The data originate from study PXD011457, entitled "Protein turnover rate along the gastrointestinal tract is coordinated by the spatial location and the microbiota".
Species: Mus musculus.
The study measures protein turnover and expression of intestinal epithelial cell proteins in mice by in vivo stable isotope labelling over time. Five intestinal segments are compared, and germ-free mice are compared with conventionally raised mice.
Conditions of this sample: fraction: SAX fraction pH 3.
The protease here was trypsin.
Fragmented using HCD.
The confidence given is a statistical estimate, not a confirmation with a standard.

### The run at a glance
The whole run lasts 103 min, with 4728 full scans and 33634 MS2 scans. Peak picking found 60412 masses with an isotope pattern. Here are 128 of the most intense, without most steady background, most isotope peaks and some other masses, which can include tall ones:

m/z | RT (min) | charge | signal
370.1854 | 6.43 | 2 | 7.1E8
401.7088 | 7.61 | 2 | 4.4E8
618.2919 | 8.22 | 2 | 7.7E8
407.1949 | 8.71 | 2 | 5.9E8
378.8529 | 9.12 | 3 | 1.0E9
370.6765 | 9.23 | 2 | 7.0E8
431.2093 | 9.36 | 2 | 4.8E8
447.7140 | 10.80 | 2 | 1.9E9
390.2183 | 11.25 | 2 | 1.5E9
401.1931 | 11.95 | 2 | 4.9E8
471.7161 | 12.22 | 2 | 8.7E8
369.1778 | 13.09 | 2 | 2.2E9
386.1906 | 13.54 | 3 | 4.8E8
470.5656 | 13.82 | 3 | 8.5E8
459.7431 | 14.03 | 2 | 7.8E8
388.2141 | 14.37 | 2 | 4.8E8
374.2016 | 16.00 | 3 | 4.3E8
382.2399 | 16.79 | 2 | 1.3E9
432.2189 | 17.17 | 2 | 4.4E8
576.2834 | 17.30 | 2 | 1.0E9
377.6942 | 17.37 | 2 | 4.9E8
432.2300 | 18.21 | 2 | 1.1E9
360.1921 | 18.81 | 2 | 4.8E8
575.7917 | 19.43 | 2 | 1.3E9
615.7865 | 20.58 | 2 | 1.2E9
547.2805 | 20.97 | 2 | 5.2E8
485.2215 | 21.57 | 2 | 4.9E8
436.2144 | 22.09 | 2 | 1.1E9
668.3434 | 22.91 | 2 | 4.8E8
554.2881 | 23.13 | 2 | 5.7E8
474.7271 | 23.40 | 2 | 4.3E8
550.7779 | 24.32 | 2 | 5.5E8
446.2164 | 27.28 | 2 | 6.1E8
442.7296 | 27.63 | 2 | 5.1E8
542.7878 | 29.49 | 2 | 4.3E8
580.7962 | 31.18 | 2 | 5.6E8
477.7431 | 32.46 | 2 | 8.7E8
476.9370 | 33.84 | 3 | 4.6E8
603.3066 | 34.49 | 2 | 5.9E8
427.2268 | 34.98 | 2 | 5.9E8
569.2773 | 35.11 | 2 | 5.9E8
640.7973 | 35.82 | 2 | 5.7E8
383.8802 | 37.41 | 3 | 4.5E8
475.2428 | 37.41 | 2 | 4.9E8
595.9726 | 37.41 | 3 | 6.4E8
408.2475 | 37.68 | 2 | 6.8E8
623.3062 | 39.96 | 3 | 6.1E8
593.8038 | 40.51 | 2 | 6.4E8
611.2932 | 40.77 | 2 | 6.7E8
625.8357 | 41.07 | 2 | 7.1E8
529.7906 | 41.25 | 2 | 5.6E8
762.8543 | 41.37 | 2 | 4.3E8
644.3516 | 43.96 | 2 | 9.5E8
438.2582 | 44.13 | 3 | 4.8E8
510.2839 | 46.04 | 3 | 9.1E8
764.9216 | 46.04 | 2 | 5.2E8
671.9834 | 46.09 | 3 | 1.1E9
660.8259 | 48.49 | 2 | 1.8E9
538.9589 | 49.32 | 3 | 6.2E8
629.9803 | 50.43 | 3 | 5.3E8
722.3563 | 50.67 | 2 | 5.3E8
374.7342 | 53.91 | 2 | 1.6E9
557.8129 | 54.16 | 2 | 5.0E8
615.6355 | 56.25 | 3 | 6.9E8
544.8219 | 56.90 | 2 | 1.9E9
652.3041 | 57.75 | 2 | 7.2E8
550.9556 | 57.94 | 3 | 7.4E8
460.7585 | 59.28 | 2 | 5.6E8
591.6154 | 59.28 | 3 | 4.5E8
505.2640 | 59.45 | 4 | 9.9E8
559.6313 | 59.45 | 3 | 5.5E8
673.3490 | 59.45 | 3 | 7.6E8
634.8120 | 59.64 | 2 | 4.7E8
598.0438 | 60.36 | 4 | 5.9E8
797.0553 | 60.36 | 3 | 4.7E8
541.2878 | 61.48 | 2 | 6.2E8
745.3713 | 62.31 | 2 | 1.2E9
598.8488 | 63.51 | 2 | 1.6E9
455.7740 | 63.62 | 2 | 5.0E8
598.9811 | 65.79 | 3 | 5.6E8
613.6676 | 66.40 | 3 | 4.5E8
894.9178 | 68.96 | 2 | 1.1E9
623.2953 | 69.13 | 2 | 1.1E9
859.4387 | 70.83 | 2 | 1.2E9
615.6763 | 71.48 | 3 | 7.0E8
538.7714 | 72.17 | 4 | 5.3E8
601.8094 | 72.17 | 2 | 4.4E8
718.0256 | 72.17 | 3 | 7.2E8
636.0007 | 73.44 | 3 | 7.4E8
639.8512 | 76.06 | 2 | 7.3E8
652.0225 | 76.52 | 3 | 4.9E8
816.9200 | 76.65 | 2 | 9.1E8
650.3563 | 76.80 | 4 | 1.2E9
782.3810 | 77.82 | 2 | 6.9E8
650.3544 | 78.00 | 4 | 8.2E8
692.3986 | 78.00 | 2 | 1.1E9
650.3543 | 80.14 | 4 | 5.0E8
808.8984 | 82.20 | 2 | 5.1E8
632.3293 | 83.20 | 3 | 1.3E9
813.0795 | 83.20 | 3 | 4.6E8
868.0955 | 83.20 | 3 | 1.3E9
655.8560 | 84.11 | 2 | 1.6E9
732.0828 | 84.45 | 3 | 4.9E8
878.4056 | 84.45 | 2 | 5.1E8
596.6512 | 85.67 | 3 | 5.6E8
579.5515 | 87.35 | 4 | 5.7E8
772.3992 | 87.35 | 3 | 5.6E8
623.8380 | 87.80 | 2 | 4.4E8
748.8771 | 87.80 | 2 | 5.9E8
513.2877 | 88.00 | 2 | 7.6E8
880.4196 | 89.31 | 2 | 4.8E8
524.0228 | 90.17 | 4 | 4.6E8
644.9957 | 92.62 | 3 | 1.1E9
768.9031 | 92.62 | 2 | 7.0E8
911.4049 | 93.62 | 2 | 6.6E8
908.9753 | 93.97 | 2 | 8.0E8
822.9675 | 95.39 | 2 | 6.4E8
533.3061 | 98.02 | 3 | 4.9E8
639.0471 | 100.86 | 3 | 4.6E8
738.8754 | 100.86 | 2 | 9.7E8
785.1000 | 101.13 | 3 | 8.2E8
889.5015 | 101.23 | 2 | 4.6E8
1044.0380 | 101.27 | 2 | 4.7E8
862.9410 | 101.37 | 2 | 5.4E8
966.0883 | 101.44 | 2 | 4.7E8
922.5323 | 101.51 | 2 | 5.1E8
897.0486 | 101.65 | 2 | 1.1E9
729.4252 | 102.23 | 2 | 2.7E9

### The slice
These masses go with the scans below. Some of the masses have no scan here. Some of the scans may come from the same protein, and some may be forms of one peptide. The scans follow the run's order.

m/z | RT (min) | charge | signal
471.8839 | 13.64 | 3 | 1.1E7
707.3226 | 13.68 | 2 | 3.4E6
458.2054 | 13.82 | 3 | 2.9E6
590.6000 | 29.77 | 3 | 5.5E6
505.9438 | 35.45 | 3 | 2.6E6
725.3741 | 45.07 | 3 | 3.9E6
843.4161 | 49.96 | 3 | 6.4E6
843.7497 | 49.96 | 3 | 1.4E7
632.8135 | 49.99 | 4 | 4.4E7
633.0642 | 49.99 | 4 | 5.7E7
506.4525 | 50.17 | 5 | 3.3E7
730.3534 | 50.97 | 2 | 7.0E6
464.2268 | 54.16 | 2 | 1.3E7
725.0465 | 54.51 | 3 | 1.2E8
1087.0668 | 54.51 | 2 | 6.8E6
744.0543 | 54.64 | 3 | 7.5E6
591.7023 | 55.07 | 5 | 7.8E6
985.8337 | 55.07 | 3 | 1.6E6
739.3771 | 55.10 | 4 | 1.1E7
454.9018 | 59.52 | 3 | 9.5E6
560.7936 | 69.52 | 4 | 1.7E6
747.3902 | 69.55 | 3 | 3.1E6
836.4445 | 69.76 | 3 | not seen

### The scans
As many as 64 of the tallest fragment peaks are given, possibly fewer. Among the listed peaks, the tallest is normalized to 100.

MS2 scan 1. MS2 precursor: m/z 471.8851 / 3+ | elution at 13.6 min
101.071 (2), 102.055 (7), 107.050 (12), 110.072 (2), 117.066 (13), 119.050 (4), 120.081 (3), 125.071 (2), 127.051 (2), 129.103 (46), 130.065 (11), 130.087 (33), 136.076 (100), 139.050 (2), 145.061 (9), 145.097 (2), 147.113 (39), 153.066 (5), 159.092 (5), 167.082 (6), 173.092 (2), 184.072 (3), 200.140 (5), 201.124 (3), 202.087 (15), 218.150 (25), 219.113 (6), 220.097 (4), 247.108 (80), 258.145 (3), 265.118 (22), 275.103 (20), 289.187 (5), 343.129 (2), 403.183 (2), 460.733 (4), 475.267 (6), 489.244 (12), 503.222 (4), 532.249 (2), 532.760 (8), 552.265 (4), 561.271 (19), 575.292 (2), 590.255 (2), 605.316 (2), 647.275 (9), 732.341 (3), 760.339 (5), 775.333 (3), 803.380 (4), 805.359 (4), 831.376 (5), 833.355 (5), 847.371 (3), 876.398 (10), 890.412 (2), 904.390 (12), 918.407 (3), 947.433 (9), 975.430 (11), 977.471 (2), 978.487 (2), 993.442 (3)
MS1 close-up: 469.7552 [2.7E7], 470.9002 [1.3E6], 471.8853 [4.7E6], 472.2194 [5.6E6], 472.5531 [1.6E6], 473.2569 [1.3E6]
Peptide call: EYGSGSSRDWAAK - secure, 99%
Interpreted peaks:
101.071 2 unknown
102.055 7 a(1)
107.050 12 unknown
110.072 2 unknown
117.066 13 GS-28 internal
119.050 4 unknown
120.081 3 unknown
125.071 2 unknown
127.051 2 GS-18 internal
129.103 46 y(1)-18
130.065 11 unknown
130.087 33 y(1)-17
136.076 100 immonium Y
139.050 2 unknown
145.061 9 GS internal
145.097 2 y(3)(2+)
147.113 39 y(1)
153.066 5 unknown
159.092 5 immonium W
167.082 6 unknown
173.092 2 unknown
184.072 3 unknown
200.140 5 y(2)-18
201.124 3 y(2)-17
202.087 15 unknown
218.150 25 y(2)
219.113 6 unknown
220.097 4 unknown
247.108 80 unknown
258.145 3 unknown
265.118 22 a(2)
275.103 20 b(2)-18
289.187 5 y(3)
343.129 2 unknown
403.183 2 unknown
460.733 4 y(8)(2+)
475.267 6 y(4)
489.244 12 y(9)(2+)
503.222 4 unknown
532.249 2 unknown
532.760 8 y(10)(2+)
552.265 4 y(11)-18(2+)
561.271 19 y(11)(2+)
575.292 2 unknown
590.255 2 unknown
605.316 2 unknown
647.275 9 unknown
732.341 3 unknown
760.339 5 unknown
775.333 3 unknown
803.380 4 unknown
805.359 4 unknown
831.376 5 unknown
833.355 5 unknown
847.371 3 unknown
876.398 10 unknown
890.412 2 unknown
904.390 12 unknown
918.407 3 unknown
947.433 9 unknown
975.430 11 unknown
977.471 2 y(9)
978.487 2 unknown
993.442 3 unknown

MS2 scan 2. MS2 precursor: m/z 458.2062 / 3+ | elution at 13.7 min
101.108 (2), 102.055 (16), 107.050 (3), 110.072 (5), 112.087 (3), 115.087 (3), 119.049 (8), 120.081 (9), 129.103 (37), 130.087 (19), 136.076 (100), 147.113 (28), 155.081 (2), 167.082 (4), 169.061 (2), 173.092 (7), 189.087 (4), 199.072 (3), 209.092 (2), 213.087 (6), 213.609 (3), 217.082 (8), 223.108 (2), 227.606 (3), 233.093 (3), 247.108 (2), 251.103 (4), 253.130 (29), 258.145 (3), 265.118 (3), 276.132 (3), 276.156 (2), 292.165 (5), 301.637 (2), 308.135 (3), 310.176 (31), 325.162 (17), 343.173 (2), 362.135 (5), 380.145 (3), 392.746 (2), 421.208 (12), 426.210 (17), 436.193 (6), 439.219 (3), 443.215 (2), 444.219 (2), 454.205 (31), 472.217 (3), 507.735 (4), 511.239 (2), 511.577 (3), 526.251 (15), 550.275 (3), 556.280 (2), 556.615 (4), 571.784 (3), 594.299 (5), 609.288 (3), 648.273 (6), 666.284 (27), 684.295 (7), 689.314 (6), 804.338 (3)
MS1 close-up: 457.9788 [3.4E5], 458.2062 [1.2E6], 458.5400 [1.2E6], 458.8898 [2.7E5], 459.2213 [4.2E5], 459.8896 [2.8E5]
Peptide call: EGREPDYSEYK - secure, 99%
Interpreted peaks:
101.108 2 immonium K
102.055 16 a(1)
107.050 3 unknown
110.072 5 unknown
112.087 3 immonium R-17
115.087 3 unknown
119.049 8 unknown
120.081 9 unknown
129.103 37 y(1)-18
130.087 19 y(1)-17
136.076 100 immonium Y
147.113 28 y(1)
155.081 2 unknown
167.082 4 unknown
169.061 2 b(2)-18
173.092 7 unknown
189.087 4 SE-28 internal
199.072 3 SE-18 internal
209.092 2 unknown
213.087 6 PD internal
213.609 3 unknown
217.082 8 SE internal
223.108 2 YS-28 internal
227.606 3 b(4)-18(2+)
233.093 3 YS-18 internal
247.108 2 unknown
251.103 4 YS internal
253.130 29 unknown
258.145 3 unknown
265.118 3 unknown
276.132 3 b(5)-18(2+)
276.156 2 unknown
292.165 5 y(2)-18
301.637 2 unknown
308.135 3 unknown
310.176 31 y(2)
325.162 17 b(3)-18
343.173 2 b(3)
362.135 5 YSE-18 internal
380.145 3 YSE internal
392.746 2 unknown
421.208 12 y(3)-18
426.210 17 unknown
436.193 6 unknown
439.219 3 y(3)
443.215 2 unknown
444.219 2 a(4)
454.205 31 b(4)-18
472.217 3 b(4)
507.735 4 unknown
511.239 2 unknown
511.577 3 unknown
526.251 15 y(4)
550.275 3 unknown
556.280 2 unknown
556.615 4 unknown
571.784 3 unknown
594.299 5 unknown
609.288 3 unknown
648.273 6 unknown
666.284 27 b(6)-18
684.295 7 b(6)
689.314 6 y(5)
804.338 3 y(6)

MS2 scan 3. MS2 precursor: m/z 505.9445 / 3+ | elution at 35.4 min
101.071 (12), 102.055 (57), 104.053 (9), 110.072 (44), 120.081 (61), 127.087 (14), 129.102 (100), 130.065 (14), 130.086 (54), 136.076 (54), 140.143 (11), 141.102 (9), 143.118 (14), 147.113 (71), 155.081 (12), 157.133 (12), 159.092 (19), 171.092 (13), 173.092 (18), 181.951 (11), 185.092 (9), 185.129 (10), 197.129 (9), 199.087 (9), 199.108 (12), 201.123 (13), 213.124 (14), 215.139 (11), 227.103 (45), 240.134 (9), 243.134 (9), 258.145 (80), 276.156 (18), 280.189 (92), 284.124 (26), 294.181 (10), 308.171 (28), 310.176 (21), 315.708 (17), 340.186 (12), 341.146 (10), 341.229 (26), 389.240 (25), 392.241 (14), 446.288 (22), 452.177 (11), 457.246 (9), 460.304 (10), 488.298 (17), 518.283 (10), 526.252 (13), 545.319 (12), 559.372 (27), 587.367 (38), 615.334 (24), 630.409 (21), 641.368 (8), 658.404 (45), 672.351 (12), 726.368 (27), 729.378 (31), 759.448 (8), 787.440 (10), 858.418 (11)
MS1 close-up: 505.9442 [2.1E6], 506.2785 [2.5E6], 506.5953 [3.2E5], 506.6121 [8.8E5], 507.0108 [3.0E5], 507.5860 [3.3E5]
Peptide call: LARFVAEGGPELEK - secure, 99%
Interpreted peaks:
101.071 12 unknown
102.055 57 immonium E
104.053 9 unknown
110.072 44 unknown
120.081 61 immonium F
127.087 14 unknown
129.102 100 y(1)-18
130.065 14 unknown
130.086 54 y(1)-17
136.076 54 unknown
140.143 11 unknown
141.102 9 unknown
143.118 14 unknown
147.113 71 y(1)
155.081 12 unknown
157.133 12 a(2)
159.092 19 unknown
171.092 13 unknown
173.092 18 unknown
181.951 11 unknown
185.092 9 unknown
185.129 10 b(2)
197.129 9 unknown
199.087 9 unknown
199.108 12 unknown
201.123 13 unknown
213.124 14 unknown
215.139 11 unknown
227.103 45 unknown
240.134 9 unknown
243.134 9 unknown
258.145 80 y(2)-18
276.156 18 y(2)
280.189 92 unknown
284.124 26 GPE internal
294.181 10 unknown
308.171 28 y(5)(2+)
310.176 21 unknown
315.708 17 unknown
340.186 12 PEL internal
341.146 10 EGGP internal
341.229 26 b(3)
389.240 25 y(3)
392.241 14 unknown
446.288 22 unknown
452.177 11 unknown
457.246 9 unknown
460.304 10 a(4)
488.298 17 b(4)
518.283 10 y(4)
526.252 13 unknown
545.319 12 unknown
559.372 27 a(5)
587.367 38 b(5)
615.334 24 y(5)
630.409 21 a(6)
641.368 8 unknown
658.404 45 b(6)
672.351 12 y(6)
726.368 27 unknown
729.378 31 y(7)
759.448 8 a(7)
787.440 10 b(7)
858.418 11 y(8)

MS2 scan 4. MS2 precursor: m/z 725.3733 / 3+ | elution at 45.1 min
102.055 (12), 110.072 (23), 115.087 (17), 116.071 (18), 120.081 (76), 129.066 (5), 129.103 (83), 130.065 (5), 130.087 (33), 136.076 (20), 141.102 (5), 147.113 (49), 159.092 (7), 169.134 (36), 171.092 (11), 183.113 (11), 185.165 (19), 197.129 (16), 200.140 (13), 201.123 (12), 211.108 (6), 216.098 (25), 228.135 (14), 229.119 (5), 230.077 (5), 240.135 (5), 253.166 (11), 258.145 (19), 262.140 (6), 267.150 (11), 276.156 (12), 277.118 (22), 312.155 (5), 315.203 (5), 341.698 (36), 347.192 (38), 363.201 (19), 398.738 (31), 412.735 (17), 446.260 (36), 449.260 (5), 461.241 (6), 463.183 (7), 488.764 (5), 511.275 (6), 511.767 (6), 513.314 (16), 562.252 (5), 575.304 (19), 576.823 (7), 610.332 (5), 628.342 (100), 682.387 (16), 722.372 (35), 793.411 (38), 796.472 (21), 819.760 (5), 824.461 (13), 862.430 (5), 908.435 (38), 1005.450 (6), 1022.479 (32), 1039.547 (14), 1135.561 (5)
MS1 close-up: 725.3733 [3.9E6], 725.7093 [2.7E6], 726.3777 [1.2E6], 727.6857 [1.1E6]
Peptide call: LRKDDPVTNLNN(+0.98)AFEVAEK - secure, 98%
Interpreted peaks:
102.055 12 immonium E
110.072 23 unknown
115.087 17 unknown
116.071 18 unknown
120.081 76 immonium F
129.066 5 unknown
129.103 83 y(1)-18
130.065 5 unknown
130.087 33 y(1)-17
136.076 20 unknown
141.102 5 unknown
147.113 49 y(1)
159.092 7 unknown
169.134 36 PV-28 internal
171.092 11 unknown
183.113 11 VT-18 internal
185.165 19 unknown
197.129 16 PV internal
200.140 13 NL-28 internal
201.123 12 VT internal
211.108 6 EV-18 internal
216.098 25 TN internal
228.135 14 NL internal
229.119 5 EV internal
230.077 5 NN(+0.98) internal
240.135 5 unknown
253.166 11 b(2)-17
258.145 19 y(2)-18
262.140 6 unknown
267.150 11 unknown
276.156 12 y(2)
277.118 22 FE internal
312.155 5 DPV internal
315.203 5 unknown
341.698 36 unknown
347.192 38 y(3)
363.201 19 b(6)(2+)
398.738 31 unknown
412.735 17 b(7)(2+)
446.260 36 y(4)
449.260 5 unknown
461.241 6 unknown
463.183 7 N(+0.98)AFE internal
488.764 5 unknown
511.275 6 b(9)-18(2+)
511.767 6 b(9)-17(2+)
513.314 16 b(4)
562.252 5 unknown
575.304 19 y(5)
576.823 7 b(10)(2+)
610.332 5 b(5)-18
628.342 100 b(5)
682.387 16 unknown
722.372 35 y(6)
793.411 38 y(7)
796.472 21 a(7)
819.760 5 unknown
824.461 13 b(7)
862.430 5 unknown
908.435 38 y(8)
1005.450 6 y(9)-17
1022.479 32 y(9)
1039.547 14 b(9)
1135.561 5 y(10)

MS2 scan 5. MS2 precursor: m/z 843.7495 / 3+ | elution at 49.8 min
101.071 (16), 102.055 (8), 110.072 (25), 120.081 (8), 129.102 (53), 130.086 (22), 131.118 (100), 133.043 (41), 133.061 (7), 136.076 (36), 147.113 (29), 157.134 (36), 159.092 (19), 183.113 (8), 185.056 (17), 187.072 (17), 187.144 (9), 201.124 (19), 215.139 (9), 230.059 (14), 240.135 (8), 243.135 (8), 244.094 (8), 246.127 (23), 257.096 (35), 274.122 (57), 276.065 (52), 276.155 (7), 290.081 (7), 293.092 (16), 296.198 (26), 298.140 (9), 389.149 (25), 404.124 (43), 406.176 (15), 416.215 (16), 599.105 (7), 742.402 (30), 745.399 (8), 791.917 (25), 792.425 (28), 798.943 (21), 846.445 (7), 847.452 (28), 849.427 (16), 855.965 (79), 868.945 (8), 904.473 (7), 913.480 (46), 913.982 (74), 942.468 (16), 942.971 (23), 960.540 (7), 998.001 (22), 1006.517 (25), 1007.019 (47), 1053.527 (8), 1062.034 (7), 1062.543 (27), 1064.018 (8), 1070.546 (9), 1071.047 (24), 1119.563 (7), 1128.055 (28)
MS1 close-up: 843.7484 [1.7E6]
Peptide call: IC(+57.02)DQWDNLGSLTHSRREALEK via the M+1 peak - probable, 90%
Interpreted peaks:
101.071 16 immonium Q
102.055 8 immonium E
110.072 25 immonium H
120.081 8 unknown
129.102 53 y(1)-18
130.086 22 y(1)-17
131.118 100 unknown
133.043 41 immonium C(cam)
133.061 7 unknown
136.076 36 unknown
147.113 29 y(1)
157.134 36 unknown
159.092 19 immonium W
183.113 8 unknown
185.056 17 unknown
187.072 17 unknown
187.144 9 unknown
201.124 19 unknown
215.139 9 unknown
230.059 14 unknown
240.135 8 unknown
243.135 8 unknown
244.094 8 unknown
246.127 23 a(2)
257.096 35 unknown
274.122 57 b(2)
276.065 52 unknown
276.155 7 y(2)
290.081 7 unknown
293.092 16 unknown
296.198 26 unknown
298.140 9 unknown
389.149 25 b(3)
404.124 43 C(+57.02)DQ internal
406.176 15 unknown
416.215 16 unknown
599.105 7 unknown
742.402 30 y(13)(2+)
745.399 8 unknown
791.917 25 unknown
792.425 28 unknown
798.943 21 y(14)(2+)
846.445 7 unknown
847.452 28 y(15)-17(2+)
849.427 16 unknown
855.965 79 y(15)(2+)
868.945 8 unknown
904.473 7 y(16)-18(2+)
913.480 46 y(16)(2+)
913.982 74 y(16)(2+)+i
942.468 16 unknown
942.971 23 unknown
960.540 7 unknown
998.001 22 y(17)-17(2+)
1006.517 25 y(17)(2+)
1007.019 47 y(17)(2+)+i
1053.527 8 unknown
1062.034 7 y(18)-17(2+)
1062.543 27 y(18)-17(2+)+i
1064.018 8 unknown
1070.546 9 y(18)(2+)
1071.047 24 y(18)(2+)+i
1119.563 7 unknown
1128.055 28 y(19)(2+)

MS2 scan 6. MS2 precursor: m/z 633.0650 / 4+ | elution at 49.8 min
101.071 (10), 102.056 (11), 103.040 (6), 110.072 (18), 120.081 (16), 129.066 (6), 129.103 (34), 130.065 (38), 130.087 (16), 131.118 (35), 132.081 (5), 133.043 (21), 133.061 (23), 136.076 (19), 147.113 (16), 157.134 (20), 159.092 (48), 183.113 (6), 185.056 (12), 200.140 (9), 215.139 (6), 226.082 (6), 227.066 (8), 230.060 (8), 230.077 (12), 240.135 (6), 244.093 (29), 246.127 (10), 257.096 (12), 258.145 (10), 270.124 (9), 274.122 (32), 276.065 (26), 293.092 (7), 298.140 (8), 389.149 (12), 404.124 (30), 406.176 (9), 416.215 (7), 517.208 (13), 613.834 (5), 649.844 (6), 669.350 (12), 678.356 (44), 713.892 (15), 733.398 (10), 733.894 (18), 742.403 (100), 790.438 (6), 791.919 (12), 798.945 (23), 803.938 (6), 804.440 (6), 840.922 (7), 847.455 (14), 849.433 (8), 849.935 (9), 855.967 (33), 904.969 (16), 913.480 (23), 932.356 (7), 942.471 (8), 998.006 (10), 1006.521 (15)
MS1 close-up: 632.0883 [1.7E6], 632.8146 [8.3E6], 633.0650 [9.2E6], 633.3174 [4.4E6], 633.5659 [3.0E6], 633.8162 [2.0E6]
Peptide call: IC(+57.02)DQWDNLGSLTHSRREALEK via the M+1 peak - secure, 99%
Interpreted peaks:
101.071 10 immonium Q
102.056 11 immonium E
103.040 6 unknown
110.072 18 immonium H
120.081 16 unknown
129.066 6 unknown
129.103 34 y(1)-18
130.065 38 unknown
130.087 16 y(1)-17
131.118 35 unknown
132.081 5 unknown
133.043 21 immonium C(cam)
133.061 23 unknown
136.076 19 unknown
147.113 16 y(1)
157.134 20 unknown
159.092 48 immonium W
183.113 6 unknown
185.056 12 unknown
200.140 9 unknown
215.139 6 LT internal
226.082 6 unknown
227.066 8 unknown
230.060 8 unknown
230.077 12 DN internal
240.135 6 unknown
244.093 29 DQ internal
246.127 10 a(2)
257.096 12 unknown
258.145 10 y(2)-18
270.124 9 unknown
274.122 32 b(2)
276.065 26 C(+57.02)D internal
293.092 7 unknown
298.140 8 unknown
389.149 12 b(3)
404.124 30 C(+57.02)DQ internal
406.176 9 unknown
416.215 7 unknown
517.208 13 b(4)
613.834 5 y(10)(2+)
649.844 6 unknown
669.350 12 unknown
678.356 44 unknown
713.892 15 y(12)(2+)
733.398 10 y(13)-18(2+)
733.894 18 y(13)-17(2+)
742.403 100 y(13)(2+)
790.438 6 y(14)-17(2+)
791.919 12 unknown
798.945 23 y(14)(2+)
803.938 6 unknown
804.440 6 unknown
840.922 7 unknown
847.455 14 y(15)-17(2+)
849.433 8 unknown
849.935 9 unknown
855.967 33 y(15)(2+)
904.969 16 y(16)-17(2+)
913.480 23 y(16)(2+)
932.356 7 b(7)
942.471 8 unknown
998.006 10 y(17)-17(2+)
1006.521 15 y(17)(2+)

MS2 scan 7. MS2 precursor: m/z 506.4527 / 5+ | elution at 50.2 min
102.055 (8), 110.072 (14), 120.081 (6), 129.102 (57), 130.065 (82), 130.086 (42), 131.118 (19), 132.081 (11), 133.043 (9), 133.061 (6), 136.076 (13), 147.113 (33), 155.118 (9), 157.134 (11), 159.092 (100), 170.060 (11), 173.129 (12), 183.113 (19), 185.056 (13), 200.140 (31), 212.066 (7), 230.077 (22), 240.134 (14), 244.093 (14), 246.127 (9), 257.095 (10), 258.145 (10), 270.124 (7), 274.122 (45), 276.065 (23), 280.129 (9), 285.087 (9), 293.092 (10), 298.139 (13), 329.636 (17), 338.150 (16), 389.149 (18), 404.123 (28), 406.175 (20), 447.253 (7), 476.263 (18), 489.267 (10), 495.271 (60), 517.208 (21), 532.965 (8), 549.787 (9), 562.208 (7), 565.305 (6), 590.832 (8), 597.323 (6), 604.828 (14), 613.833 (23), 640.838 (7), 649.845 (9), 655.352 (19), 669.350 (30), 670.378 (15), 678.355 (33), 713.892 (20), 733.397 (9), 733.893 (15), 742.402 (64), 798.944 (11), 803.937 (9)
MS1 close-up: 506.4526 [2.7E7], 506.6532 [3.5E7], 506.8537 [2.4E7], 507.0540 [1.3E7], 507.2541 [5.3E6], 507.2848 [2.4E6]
Peptide call: IC(+57.02)DQWDNLGSLTHSRREALEK - probable, 90%
Interpreted peaks:
102.055 8 immonium E
110.072 14 immonium H
120.081 6 unknown
129.102 57 y(1)-18
130.065 82 unknown
130.086 42 y(1)-17
131.118 19 unknown
132.081 11 unknown
133.043 9 immonium C(cam)
133.061 6 unknown
136.076 13 unknown
147.113 33 y(1)
155.118 9 unknown
157.134 11 unknown
159.092 100 immonium W
170.060 11 unknown
173.129 12 unknown
183.113 19 unknown
185.056 13 unknown
200.140 31 unknown
212.066 7 unknown
230.077 22 DN internal
240.134 14 unknown
244.093 14 DQ internal
246.127 9 a(2)
257.095 10 unknown
258.145 10 y(2)-18
270.124 7 unknown
274.122 45 b(2)
276.065 23 C(+57.02)D internal
280.129 9 unknown
285.087 9 unknown
293.092 10 unknown
298.139 13 unknown
329.636 17 unknown
338.150 16 unknown
389.149 18 b(3)
404.123 28 C(+57.02)DQ internal
406.175 20 unknown
447.253 7 y(11)(3+)
476.263 18 y(12)(3+)
489.267 10 unknown
495.271 60 y(13)(3+)
517.208 21 b(4)
532.965 8 y(14)(3+)
549.787 9 unknown
562.208 7 unknown
565.305 6 unknown
590.832 8 unknown
597.323 6 unknown
604.828 14 y(10)-18(2+)
613.833 23 y(10)(2+)
640.838 7 unknown
649.845 9 unknown
655.352 19 unknown
669.350 30 unknown
670.378 15 y(11)(2+)
678.355 33 unknown
713.892 20 y(12)(2+)
733.397 9 y(13)-18(2+)
733.893 15 y(13)-17(2+)
742.402 64 y(13)(2+)
798.944 11 y(14)(2+)
803.937 9 unknown

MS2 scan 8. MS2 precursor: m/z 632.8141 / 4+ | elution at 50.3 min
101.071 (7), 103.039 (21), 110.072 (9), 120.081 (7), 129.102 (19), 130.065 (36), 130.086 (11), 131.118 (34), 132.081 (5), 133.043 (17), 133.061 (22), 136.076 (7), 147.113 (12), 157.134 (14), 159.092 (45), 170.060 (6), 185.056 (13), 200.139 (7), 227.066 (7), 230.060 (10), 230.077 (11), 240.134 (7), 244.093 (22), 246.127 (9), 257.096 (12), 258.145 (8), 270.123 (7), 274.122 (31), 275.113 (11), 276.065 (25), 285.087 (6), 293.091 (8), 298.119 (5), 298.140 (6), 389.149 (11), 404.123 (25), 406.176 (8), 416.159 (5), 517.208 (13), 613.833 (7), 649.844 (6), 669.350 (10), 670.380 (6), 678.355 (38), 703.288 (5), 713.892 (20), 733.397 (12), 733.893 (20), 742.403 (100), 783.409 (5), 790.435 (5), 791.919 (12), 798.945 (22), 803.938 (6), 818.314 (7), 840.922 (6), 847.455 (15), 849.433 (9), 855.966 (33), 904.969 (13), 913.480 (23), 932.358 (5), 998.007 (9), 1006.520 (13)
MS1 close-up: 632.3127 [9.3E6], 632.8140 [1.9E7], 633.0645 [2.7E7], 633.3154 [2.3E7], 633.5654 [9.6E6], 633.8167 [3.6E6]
Same neutral mass as scan 7, at another charge and at about the same time. The peaks in common include scan 7's b(3), b(4), y(1), y(10)(2+), y(11)(2+), y(12)(2+), y(13)(2+) and y(14)(2+).
Peptide call: IC(+57.02)DQWDNLGSLTHSRREALEK - secure, 99%
Interpreted peaks:
101.071 7 immonium Q
103.039 21 unknown
110.072 9 immonium H
120.081 7 unknown
129.102 19 y(1)-18
130.065 36 unknown
130.086 11 y(1)-17
131.118 34 unknown
132.081 5 unknown
133.043 17 immonium C(cam)
133.061 22 unknown
136.076 7 unknown
147.113 12 y(1)
157.134 14 unknown
159.092 45 immonium W
170.060 6 unknown
185.056 13 unknown
200.139 7 unknown
227.066 7 unknown
230.060 10 unknown
230.077 11 DN internal
240.134 7 unknown
244.093 22 DQ internal
246.127 9 a(2)
257.096 12 unknown
258.145 8 y(2)-18
270.123 7 unknown
274.122 31 b(2)
275.113 11 unknown
276.065 25 C(+57.02)D internal
285.087 6 unknown
293.091 8 unknown
298.119 5 unknown
298.140 6 unknown
389.149 11 b(3)
404.123 25 C(+57.02)DQ internal
406.176 8 unknown
416.159 5 WDN internal
517.208 13 b(4)
613.833 7 y(10)(2+)
649.844 6 unknown
669.350 10 unknown
670.380 6 y(11)(2+)
678.355 38 unknown
703.288 5 b(5)
713.892 20 y(12)(2+)
733.397 12 y(13)-18(2+)
733.893 20 y(13)-17(2+)
742.403 100 y(13)(2+)
783.409 5 unknown
790.435 5 y(14)-17(2+)
791.919 12 unknown
798.945 22 y(14)(2+)
803.938 6 unknown
818.314 7 b(6)
840.922 6 unknown
847.455 15 y(15)-17(2+)
849.433 9 unknown
855.966 33 y(15)(2+)
904.969 13 y(16)-17(2+)
913.480 23 y(16)(2+)
932.358 5 b(7)
998.007 9 y(17)-17(2+)
1006.520 13 y(17)(2+)

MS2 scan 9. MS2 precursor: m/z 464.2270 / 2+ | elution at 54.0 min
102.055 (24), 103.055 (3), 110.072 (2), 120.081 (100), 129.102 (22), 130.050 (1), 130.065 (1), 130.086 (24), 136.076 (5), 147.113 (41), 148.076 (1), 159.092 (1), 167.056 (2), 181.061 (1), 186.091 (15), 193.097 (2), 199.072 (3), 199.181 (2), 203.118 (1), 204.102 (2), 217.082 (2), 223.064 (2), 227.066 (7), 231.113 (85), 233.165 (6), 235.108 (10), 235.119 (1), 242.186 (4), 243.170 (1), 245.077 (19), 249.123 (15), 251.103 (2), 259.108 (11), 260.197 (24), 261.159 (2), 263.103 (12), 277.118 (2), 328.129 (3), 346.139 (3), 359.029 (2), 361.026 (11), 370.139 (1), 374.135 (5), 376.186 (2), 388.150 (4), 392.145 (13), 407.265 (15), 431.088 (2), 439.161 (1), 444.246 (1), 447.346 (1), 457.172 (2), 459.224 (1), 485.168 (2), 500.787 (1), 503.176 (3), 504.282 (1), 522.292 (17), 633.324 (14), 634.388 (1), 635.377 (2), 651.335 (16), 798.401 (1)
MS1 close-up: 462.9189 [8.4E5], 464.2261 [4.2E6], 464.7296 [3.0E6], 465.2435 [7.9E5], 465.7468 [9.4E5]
Peptide call: EFEDFLK - secure, 99%
Interpreted peaks:
102.055 24 a(1)
103.055 3 unknown
110.072 2 unknown
120.081 100 immonium F
129.102 22 y(1)-18
130.050 1 unknown
130.065 1 unknown
130.086 24 y(1)-17
136.076 5 unknown
147.113 41 y(1)
148.076 1 unknown
159.092 1 unknown
167.056 2 unknown
181.061 1 unknown
186.091 15 unknown
193.097 2 unknown
199.072 3 unknown
199.181 2 unknown
203.118 1 unknown
204.102 2 unknown
217.082 2 ED-28 internal
223.064 2 unknown
227.066 7 ED-18 internal
231.113 85 unknown
233.165 6 FL-28 internal
235.108 10 DF-28 internal
235.119 1 unknown
242.186 4 y(2)-18
243.170 1 y(2)-17
245.077 19 ED internal
249.123 15 a(2)
251.103 2 unknown
259.108 11 b(2)-18
260.197 24 y(2)
261.159 2 FL internal
263.103 12 DF internal
277.118 2 b(2)
328.129 3 unknown
346.139 3 unknown
359.029 2 unknown
361.026 11 unknown
370.139 1 unknown
374.135 5 FED-18 internal
376.186 2 DFL internal
388.150 4 b(3)-18
392.145 13 FED internal
407.265 15 y(3)
431.088 2 unknown
439.161 1 unknown
444.246 1 unknown
447.346 1 unknown
457.172 2 unknown
459.224 1 unknown
485.168 2 unknown
500.787 1 unknown
503.176 3 b(4)-18
504.282 1 y(4)-18
522.292 17 y(4)
633.324 14 y(5)-18
634.388 1 unknown
635.377 2 unknown
651.335 16 y(5)
798.401 1 y(6)

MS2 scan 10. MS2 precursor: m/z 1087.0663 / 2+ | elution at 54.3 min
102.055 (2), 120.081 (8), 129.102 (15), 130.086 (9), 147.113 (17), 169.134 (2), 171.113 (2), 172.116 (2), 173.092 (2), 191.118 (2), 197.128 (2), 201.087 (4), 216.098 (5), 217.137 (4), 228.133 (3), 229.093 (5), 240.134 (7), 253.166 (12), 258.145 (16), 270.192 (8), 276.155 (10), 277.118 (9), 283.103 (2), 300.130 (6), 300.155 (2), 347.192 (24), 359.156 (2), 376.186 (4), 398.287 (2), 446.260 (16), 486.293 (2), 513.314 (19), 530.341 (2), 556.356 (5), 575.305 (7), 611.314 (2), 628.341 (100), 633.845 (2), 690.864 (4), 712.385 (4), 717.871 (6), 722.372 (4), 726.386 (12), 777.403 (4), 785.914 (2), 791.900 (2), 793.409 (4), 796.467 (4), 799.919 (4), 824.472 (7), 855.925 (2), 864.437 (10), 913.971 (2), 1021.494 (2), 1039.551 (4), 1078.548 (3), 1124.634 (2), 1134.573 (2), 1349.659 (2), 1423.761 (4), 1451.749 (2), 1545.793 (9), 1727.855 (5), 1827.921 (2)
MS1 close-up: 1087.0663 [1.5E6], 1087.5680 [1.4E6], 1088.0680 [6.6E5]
Against scan 4, the neutral mass is about 0.98 Da lighter. Recurring here: that scan's b(9), y(1), y(2), y(3), y(4), y(5), y(6) and y(7). Moved by the same mass: that scan's y(9) to 1021.494, y(10) to 1134.573.
Peptide call: LRKDDPVTNLNNAFEVAEK - secure, 99%
Interpreted peaks:
102.055 2 immonium E
120.081 8 immonium F
129.102 15 y(1)-18
130.086 9 y(1)-17
147.113 17 y(1)
169.134 2 PV-28 internal
171.113 2 VA internal
172.116 2 unknown
173.092 2 AE-28 internal
191.118 2 unknown
197.128 2 PV internal
201.087 4 AE internal
216.098 5 TN internal
217.137 4 unknown
228.133 3 NL internal
229.093 5 NN internal
240.134 7 unknown
253.166 12 b(2)-17
258.145 16 y(2)-18
270.192 8 b(2)
276.155 10 y(2)
277.118 9 FE internal
283.103 2 unknown
300.130 6 NNA internal
300.155 2 EVA internal
347.192 24 y(3)
359.156 2 KDD internal
376.186 4 FEV internal
398.287 2 b(3)
446.260 16 y(4)
486.293 2 unknown
513.314 19 b(4)
530.341 2 unknown
556.356 5 unknown
575.305 7 y(5)
611.314 2 b(5)-17
628.341 100 b(5)
633.845 2 b(11)(2+)
690.864 4 b(12)(2+)
712.385 4 unknown
717.871 6 b(13)-17(2+)
722.372 4 y(6)
726.386 12 b(13)(2+)
777.403 4 unknown
785.914 2 unknown
791.900 2 unknown
793.409 4 y(7)
796.467 4 unknown
799.919 4 b(14)(2+)
824.472 7 unknown
855.925 2 b(15)-17(2+)
864.437 10 b(15)(2+)
913.971 2 b(16)(2+)
1021.494 2 y(9)
1039.551 4 b(9)
1078.548 3 precursor-17(2+)
1124.634 2 unknown
1134.573 2 y(10)
1349.659 2 y(12)
1423.761 4 a(13)
1451.749 2 b(13)
1545.793 9 y(14)
1727.855 5 b(15)
1827.921 2 unknown

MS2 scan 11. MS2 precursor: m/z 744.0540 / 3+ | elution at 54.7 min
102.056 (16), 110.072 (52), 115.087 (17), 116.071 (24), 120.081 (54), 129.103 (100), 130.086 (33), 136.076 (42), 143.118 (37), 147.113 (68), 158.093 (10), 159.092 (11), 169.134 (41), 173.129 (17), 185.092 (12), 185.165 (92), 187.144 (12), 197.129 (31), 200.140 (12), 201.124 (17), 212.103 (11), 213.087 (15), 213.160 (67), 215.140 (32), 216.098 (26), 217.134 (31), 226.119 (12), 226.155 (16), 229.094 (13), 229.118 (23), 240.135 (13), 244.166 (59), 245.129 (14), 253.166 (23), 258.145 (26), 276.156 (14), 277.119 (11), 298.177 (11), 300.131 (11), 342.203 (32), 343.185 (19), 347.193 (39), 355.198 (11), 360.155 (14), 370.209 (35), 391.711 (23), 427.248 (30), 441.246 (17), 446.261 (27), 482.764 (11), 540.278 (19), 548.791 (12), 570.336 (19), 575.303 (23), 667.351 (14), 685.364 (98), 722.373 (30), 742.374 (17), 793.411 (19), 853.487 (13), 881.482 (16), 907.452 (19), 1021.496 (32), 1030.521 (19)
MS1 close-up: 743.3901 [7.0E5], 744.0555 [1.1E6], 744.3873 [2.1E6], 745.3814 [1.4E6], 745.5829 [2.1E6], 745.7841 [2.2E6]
Against scan 10, this peptide measures about 57.02 Da heavier. Recurring here: scan 10's y(1), y(2), y(3), y(4), y(5), y(6), y(7) and y(9). Shifted by that mass: that scan's b(4) to 570.336, b(5) to 685.364.
Peptide call: (+57.02)-LRKDDPVTNLNNAFEVAEK - favoured, 65%; alternatively LRK(+57.02)DDPVTNLNNAFEVAEK - outside chance, 15%; alternatively LRKD(+57.02)DPVTNLNNAFEVAEK - outside chance, 5%
Interpreted peaks, assuming the first:
102.056 16 immonium E
110.072 52 unknown
115.087 17 unknown
116.071 24 unknown
120.081 54 immonium F
129.103 100 y(1)-18
130.086 33 y(1)-17
136.076 42 unknown
143.118 37 a(1)
147.113 68 y(1)
158.093 10 unknown
159.092 11 unknown
169.134 41 unknown
173.129 17 unknown
185.092 12 unknown
185.165 92 unknown
187.144 12 unknown
197.129 31 unknown
200.140 12 unknown
201.124 17 unknown
212.103 11 unknown
213.087 15 unknown
213.160 67 unknown
215.140 32 unknown
216.098 26 unknown
217.134 31 unknown
226.119 12 unknown
226.155 16 unknown
229.094 13 unknown
229.118 23 unknown
240.135 13 unknown
244.166 59 unknown
245.129 14 unknown
253.166 23 unknown
258.145 26 y(2)-18
276.156 14 y(2)
277.119 11 unknown
298.177 11 PVT internal
300.131 11 NNA internal
342.203 32 unknown
343.185 19 b(5)(2+)
347.193 39 y(3)
355.198 11 unknown
360.155 14 unknown
370.209 35 unknown
391.711 23 b(6)(2+)
427.248 30 unknown
441.246 17 b(7)(2+)
446.261 27 y(4)
482.764 11 b(8)-18(2+)
540.278 19 b(9)-17(2+)
548.791 12 b(9)(2+)
570.336 19 b(4)
575.303 23 y(5)
667.351 14 b(5)-18
685.364 98 b(5)
722.373 30 y(6)
742.374 17 unknown
793.411 19 y(7)
853.487 13 a(7)
881.482 16 b(7)
907.452 19 y(8)
1021.496 32 y(9)
1030.521 19 y(18)(2+)

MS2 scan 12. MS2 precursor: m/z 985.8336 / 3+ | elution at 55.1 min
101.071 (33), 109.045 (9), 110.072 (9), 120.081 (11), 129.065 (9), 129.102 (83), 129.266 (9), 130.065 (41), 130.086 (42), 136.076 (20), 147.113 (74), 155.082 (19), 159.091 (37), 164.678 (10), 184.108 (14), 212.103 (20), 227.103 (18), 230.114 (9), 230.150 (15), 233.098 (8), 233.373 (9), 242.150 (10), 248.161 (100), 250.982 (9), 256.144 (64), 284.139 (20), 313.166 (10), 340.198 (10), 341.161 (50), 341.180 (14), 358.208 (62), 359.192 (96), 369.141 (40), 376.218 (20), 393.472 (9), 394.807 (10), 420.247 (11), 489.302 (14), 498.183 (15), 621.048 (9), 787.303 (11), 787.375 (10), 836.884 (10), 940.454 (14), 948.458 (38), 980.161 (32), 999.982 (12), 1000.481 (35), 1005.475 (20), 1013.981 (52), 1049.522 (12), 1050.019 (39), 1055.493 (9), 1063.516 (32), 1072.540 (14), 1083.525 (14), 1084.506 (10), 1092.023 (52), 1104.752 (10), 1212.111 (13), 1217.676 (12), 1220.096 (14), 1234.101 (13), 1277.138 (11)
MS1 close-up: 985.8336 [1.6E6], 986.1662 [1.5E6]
Peptide call: QQSNEHLRRQFASQANMVGPWIQTK via the M+1 peak - probable, 90%
Interpreted peaks:
101.071 33 a(1)
109.045 9 unknown
110.072 9 immonium H
120.081 11 immonium F
129.065 9 unknown
129.102 83 y(1)-18
129.266 9 unknown
130.065 41 unknown
130.086 42 y(1)-17
136.076 20 unknown
147.113 74 y(1)
155.082 19 GP internal
159.091 37 immonium W
164.678 10 unknown
184.108 14 unknown
212.103 20 QT-18 internal
227.103 18 unknown
230.114 9 QT internal
230.150 15 y(2)-18
233.098 8 unknown
233.373 9 unknown
242.150 10 IQ internal
248.161 100 y(2)
250.982 9 unknown
256.144 64 PW-28 internal
284.139 20 PW internal
313.166 10 unknown
340.198 10 unknown
341.161 50 GPW internal
341.180 14 unknown
358.208 62 y(3)-18
359.192 96 y(3)-17
369.141 40 unknown
376.218 20 y(3)
393.472 9 unknown
394.807 10 unknown
420.247 11 unknown
489.302 14 y(4)
498.183 15 unknown
621.048 9 unknown
787.303 11 unknown
787.375 10 unknown
836.884 10 unknown
940.454 14 unknown
948.458 38 b(16)(2+)
980.161 32 unknown
999.982 12 unknown
1000.481 35 unknown
1005.475 20 b(17)-17(2+)
1013.981 52 b(17)(2+)
1049.522 12 unknown
1050.019 39 unknown
1055.493 9 unknown
1063.516 32 b(18)(2+)
1072.540 14 unknown
1083.525 14 unknown
1084.506 10 unknown
1092.023 52 b(19)(2+)
1104.752 10 unknown
1212.111 13 unknown
1217.676 12 unknown
1220.096 14 unknown
1234.101 13 unknown
1277.138 11 unknown

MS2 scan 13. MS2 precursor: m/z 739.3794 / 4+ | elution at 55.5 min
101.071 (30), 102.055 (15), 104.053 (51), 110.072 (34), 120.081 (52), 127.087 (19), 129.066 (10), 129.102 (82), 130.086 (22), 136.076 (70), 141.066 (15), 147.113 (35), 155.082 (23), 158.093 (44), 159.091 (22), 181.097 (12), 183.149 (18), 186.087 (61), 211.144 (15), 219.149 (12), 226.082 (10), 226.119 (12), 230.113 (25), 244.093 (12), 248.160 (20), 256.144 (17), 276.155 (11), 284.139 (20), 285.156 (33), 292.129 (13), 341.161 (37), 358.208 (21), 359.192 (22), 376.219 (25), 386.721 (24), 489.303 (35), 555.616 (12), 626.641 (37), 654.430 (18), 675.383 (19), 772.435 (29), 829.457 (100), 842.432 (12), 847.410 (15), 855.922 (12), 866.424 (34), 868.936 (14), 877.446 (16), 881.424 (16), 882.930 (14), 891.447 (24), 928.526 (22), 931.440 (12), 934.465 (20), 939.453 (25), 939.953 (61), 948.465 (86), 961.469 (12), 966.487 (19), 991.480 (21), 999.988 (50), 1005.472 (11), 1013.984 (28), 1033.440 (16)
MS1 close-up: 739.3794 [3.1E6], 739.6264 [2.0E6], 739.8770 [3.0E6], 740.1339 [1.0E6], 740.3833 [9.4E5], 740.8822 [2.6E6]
Peptide call: QQSNEHLRRQFASQANMVGPWIQTK - probable, 90%
Interpreted peaks:
101.071 30 a(1)
102.055 15 immonium E
104.053 51 immonium M
110.072 34 immonium H
120.081 52 immonium F
127.087 19 GP-28 internal
129.066 10 unknown
129.102 82 y(1)-18
130.086 22 y(1)-17
136.076 70 unknown
141.066 15 unknown
147.113 35 y(1)
155.082 23 GP internal
158.093 44 AN-28 internal
159.091 22 immonium W
181.097 12 unknown
183.149 18 unknown
186.087 61 AN internal
211.144 15 unknown
219.149 12 unknown
226.082 10 NE-18 internal
226.119 12 unknown
230.113 25 QT internal
244.093 12 NE internal
248.160 20 y(2)
256.144 17 PW-28 internal
276.155 11 unknown
284.139 20 PW internal
285.156 33 unknown
292.129 13 unknown
341.161 37 GPW internal
358.208 21 y(3)-18
359.192 22 y(3)-17
376.219 25 y(3)
386.721 24 y(6)(2+)
489.303 35 y(4)
555.616 12 unknown
626.641 37 unknown
654.430 18 unknown
675.383 19 y(5)
772.435 29 y(6)
829.457 100 y(7)
842.432 12 unknown
847.410 15 b(14)-17(2+)
855.922 12 b(14)(2+)
866.424 34 unknown
868.936 14 unknown
877.446 16 unknown
881.424 16 unknown
882.930 14 b(15)-17(2+)
891.447 24 b(15)(2+)
928.526 22 y(8)
931.440 12 unknown
934.465 20 unknown
939.453 25 b(16)-18(2+)
939.953 61 b(16)-17(2+)
948.465 86 b(16)(2+)
961.469 12 unknown
966.487 19 unknown
991.480 21 unknown
999.988 50 unknown
1005.472 11 b(17)-17(2+)
1013.984 28 b(17)(2+)
1033.440 16 unknown

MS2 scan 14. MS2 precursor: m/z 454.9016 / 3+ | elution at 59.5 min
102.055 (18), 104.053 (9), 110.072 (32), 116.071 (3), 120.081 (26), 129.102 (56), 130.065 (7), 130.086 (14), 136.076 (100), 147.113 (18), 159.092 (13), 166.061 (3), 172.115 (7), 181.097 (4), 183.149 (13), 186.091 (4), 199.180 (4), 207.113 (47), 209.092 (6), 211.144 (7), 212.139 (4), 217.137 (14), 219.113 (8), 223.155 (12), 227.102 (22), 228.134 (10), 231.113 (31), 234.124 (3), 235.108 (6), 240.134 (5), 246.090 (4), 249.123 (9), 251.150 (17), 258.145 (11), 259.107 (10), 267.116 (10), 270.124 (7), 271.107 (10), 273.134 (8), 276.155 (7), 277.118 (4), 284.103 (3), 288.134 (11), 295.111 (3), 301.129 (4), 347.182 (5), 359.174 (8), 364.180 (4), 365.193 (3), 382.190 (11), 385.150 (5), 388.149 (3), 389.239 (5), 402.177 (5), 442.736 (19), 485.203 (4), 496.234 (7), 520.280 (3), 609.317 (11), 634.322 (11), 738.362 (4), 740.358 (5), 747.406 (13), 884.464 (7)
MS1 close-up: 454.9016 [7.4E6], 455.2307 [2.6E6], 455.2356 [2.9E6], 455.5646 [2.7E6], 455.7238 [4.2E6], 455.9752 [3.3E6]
Peptide call: AYMLHINMLEK - secure, 99%
Interpreted peaks:
102.055 18 immonium E
104.053 9 immonium M
110.072 32 immonium H
116.071 3 unknown
120.081 26 unknown
129.102 56 y(1)-18
130.065 7 unknown
130.086 14 y(1)-17
136.076 100 immonium Y
147.113 18 y(1)
159.092 13 unknown
166.061 3 unknown
172.115 7 unknown
181.097 4 unknown
183.149 13 unknown
186.091 4 unknown
199.180 4 unknown
207.113 47 a(2)
209.092 6 unknown
211.144 7 unknown
212.139 4 unknown
217.137 14 unknown
219.113 8 unknown
223.155 12 LH-28 internal
227.102 22 unknown
228.134 10 IN internal
231.113 31 unknown
234.124 3 unknown
235.108 6 b(2)
240.134 5 unknown
246.090 4 NM internal
249.123 9 unknown
251.150 17 LH internal
258.145 11 y(2)-18
259.107 10 unknown
267.116 10 YM-28 internal
270.124 7 unknown
271.107 10 unknown
273.134 8 unknown
276.155 7 y(2)
277.118 4 unknown
284.103 3 unknown
288.134 11 unknown
295.111 3 YM internal
301.129 4 unknown
347.182 5 unknown
359.174 8 INM internal
364.180 4 unknown
365.193 3 b(6)(2+)
382.190 11 MLH internal
385.150 5 unknown
388.149 3 unknown
389.239 5 y(3)
402.177 5 unknown
442.736 19 y(7)(2+)
485.203 4 unknown
496.234 7 HINM internal
520.280 3 y(4)
609.317 11 unknown
634.322 11 y(5)
738.362 4 unknown
740.358 5 unknown
747.406 13 y(6)
884.464 7 y(7)

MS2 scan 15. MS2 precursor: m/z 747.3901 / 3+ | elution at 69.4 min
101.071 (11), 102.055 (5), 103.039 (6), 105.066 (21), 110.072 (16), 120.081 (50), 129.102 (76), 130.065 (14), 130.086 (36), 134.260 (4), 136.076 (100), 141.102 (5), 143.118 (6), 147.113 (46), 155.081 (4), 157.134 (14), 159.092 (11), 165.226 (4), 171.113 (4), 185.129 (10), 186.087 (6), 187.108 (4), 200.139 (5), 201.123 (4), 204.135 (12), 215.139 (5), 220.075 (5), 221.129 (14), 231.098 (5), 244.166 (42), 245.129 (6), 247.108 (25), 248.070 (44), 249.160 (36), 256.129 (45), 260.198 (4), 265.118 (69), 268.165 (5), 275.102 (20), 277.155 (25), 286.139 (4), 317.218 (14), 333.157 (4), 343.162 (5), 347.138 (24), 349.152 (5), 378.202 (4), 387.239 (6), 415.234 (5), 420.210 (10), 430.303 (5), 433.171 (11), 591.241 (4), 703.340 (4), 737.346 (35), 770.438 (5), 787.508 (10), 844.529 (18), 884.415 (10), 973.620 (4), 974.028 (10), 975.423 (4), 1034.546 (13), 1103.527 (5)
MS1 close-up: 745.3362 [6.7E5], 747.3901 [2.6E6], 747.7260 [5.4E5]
Peptide call: EYGSGSSRDWAAKGPFLLGIK via the M+1 peak - probable, 90%
Interpreted peaks:
101.071 11 unknown
102.055 5 a(1)
103.039 6 unknown
105.066 21 unknown
110.072 16 unknown
120.081 50 immonium F
129.102 76 y(1)-18
130.065 14 unknown
130.086 36 y(1)-17
134.260 4 unknown
136.076 100 immonium Y
141.102 5 unknown
143.118 6 unknown
147.113 46 y(1)
155.081 4 unknown
157.134 14 unknown
159.092 11 immonium W
165.226 4 unknown
171.113 4 unknown
185.129 10 unknown
186.087 6 unknown
187.108 4 unknown
200.139 5 unknown
201.123 4 unknown
204.135 12 unknown
215.139 5 unknown
220.075 5 unknown
221.129 14 unknown
231.098 5 unknown
244.166 42 unknown
245.129 6 unknown
247.108 25 unknown
248.070 44 unknown
249.160 36 unknown
256.129 45 unknown
260.198 4 y(2)
265.118 69 a(2)
268.165 5 unknown
275.102 20 b(2)-18
277.155 25 unknown
286.139 4 unknown
317.218 14 y(3)
333.157 4 unknown
343.162 5 unknown
347.138 24 unknown
349.152 5 unknown
378.202 4 unknown
387.239 6 unknown
415.234 5 GPFL internal
420.210 10 unknown
430.303 5 y(4)
433.171 11 unknown
591.241 4 unknown
703.340 4 unknown
737.346 35 unknown
770.438 5 unknown
787.508 10 y(7)
844.529 18 y(8)
884.415 10 unknown
973.620 4 unknown
974.028 10 y(19)(2+)
975.423 4 unknown
1034.546 13 unknown
1103.527 5 unknown

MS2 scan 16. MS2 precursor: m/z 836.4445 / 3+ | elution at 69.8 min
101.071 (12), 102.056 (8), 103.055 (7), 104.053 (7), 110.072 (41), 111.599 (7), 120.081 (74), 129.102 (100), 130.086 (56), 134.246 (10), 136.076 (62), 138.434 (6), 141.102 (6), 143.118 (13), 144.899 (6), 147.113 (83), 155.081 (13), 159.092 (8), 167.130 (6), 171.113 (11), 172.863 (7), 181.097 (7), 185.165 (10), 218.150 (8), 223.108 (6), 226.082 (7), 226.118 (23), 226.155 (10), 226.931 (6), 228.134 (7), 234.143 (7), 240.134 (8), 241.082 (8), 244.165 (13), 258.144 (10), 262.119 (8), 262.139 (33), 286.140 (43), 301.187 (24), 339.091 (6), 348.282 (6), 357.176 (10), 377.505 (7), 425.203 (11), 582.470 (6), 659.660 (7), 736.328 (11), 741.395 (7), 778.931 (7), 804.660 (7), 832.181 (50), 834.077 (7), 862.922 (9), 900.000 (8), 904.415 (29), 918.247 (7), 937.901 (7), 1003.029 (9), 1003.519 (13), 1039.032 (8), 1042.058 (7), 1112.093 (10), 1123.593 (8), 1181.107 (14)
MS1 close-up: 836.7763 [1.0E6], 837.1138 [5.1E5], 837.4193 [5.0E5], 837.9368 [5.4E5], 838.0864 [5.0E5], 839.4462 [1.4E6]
Peptide call: DGLAFNALIHRHRPELIEYDK - probable, 90%
Interpreted peaks:
101.071 12 unknown
102.056 8 immonium E
103.055 7 unknown
104.053 7 unknown
110.072 41 immonium H
111.599 7 unknown
120.081 74 immonium F
129.102 100 y(1)-18
130.086 56 y(1)-17
134.246 10 unknown
136.076 62 immonium Y
138.434 6 unknown
141.102 6 unknown
143.118 13 GL-28 internal
144.899 6 unknown
147.113 83 y(1)
155.081 13 unknown
159.092 8 unknown
167.130 6 unknown
171.113 11 GL internal
172.863 7 unknown
181.097 7 unknown
185.165 10 unknown
218.150 8 unknown
223.108 6 unknown
226.082 7 unknown
226.118 23 unknown
226.155 10 unknown
226.931 6 unknown
228.134 7 unknown
234.143 7 unknown
240.134 8 unknown
241.082 8 unknown
244.165 13 unknown
258.144 10 a(3)
262.119 8 FN internal
262.139 33 y(2)
286.140 43 b(3)
301.187 24 unknown
339.091 6 unknown
348.282 6 unknown
357.176 10 b(4)
377.505 7 unknown
425.203 11 y(3)
582.470 6 unknown
659.660 7 unknown
736.328 11 unknown
741.395 7 y(18)(3+)
778.931 7 unknown
804.660 7 unknown
832.181 50 unknown
834.077 7 unknown
862.922 9 unknown
900.000 8 unknown
904.415 29 unknown
918.247 7 unknown
937.901 7 unknown
1003.029 9 unknown
1003.519 13 unknown
1039.032 8 unknown
1042.058 7 b(18)(2+)
1112.093 10 unknown
1123.593 8 b(19)(2+)
1181.107 14 b(20)(2+)

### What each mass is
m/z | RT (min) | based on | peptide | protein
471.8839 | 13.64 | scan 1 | EYGSGSSRDWAAK | Aco1
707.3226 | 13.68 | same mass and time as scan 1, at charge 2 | EYGSGSSRDWAAK | Aco1
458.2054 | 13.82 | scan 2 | EGREPDYSEYK | Sugp1
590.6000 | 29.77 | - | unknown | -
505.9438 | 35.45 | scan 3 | LARFVAEGGPELEK | Sugp1
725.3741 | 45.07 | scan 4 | LRKDDPVTNLNN(+0.98)AFEVAEK | Actn4
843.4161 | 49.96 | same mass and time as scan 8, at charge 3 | IC(+57.02)DQWDNLGSLTHSRREALEK | Actn4
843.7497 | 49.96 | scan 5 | IC(+57.02)DQWDNLGSLTHSRREALEK via the M+1 peak | Actn4
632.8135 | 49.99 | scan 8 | IC(+57.02)DQWDNLGSLTHSRREALEK | Actn4
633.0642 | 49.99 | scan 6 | IC(+57.02)DQWDNLGSLTHSRREALEK via the M+1 peak | Actn4
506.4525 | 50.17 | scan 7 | IC(+57.02)DQWDNLGSLTHSRREALEK | Actn4
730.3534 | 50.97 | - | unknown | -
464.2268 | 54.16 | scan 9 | EFEDFLK | Pstpip2
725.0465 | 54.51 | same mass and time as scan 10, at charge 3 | LRKDDPVTNLNNAFEVAEK | Actn4
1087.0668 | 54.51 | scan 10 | LRKDDPVTNLNNAFEVAEK | Actn4
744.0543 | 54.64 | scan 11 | (+57.02)-LRKDDPVTNLNNAFEVAEK (site uncertain) | Actn4
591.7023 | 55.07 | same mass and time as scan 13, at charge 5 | QQSNEHLRRQFASQANMVGPWIQTK | Actn4
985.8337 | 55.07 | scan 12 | QQSNEHLRRQFASQANMVGPWIQTK via the M+1 peak | Actn4
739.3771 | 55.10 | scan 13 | QQSNEHLRRQFASQANMVGPWIQTK | Actn4
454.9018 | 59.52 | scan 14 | AYMLHINMLEK | Pstpip2
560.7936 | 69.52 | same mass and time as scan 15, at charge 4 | EYGSGSSRDWAAKGPFLLGIK via the M+1 peak | Aco1
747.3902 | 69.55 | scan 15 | EYGSGSSRDWAAKGPFLLGIK via the M+1 peak | Aco1
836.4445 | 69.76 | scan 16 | DGLAFNALIHRHRPELIEYDK | Actn4

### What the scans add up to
- Scans 1 and 15: 2 peptides of Cytoplasmic aconitate hydratase (Aco1, P28271). These scans cover residues 773-793 of its 889 residues.
- Scans 2 and 3: 2 peptides of SURP and G-patch domain-containing protein 1 (Sugp1, Q8CH02). These scans cover residues 191-204 and 544-554 of its 643 residues.
- Scans 4, 5, 6, 7, 8, 10, 11, 12, 13 and 16: 4 peptides of Alpha-actinin-4 (Actn4, P57780). These scans cover residues 195-234, 499-519 and 645-669 of its 912 residues.
- Scans 9 and 14: 2 peptides of Proline-serine-threonine phosphatase-interacting protein 2 (Pstpip2, Q99M15). These scans cover residues 37-43 and 190-200 of its 334 residues.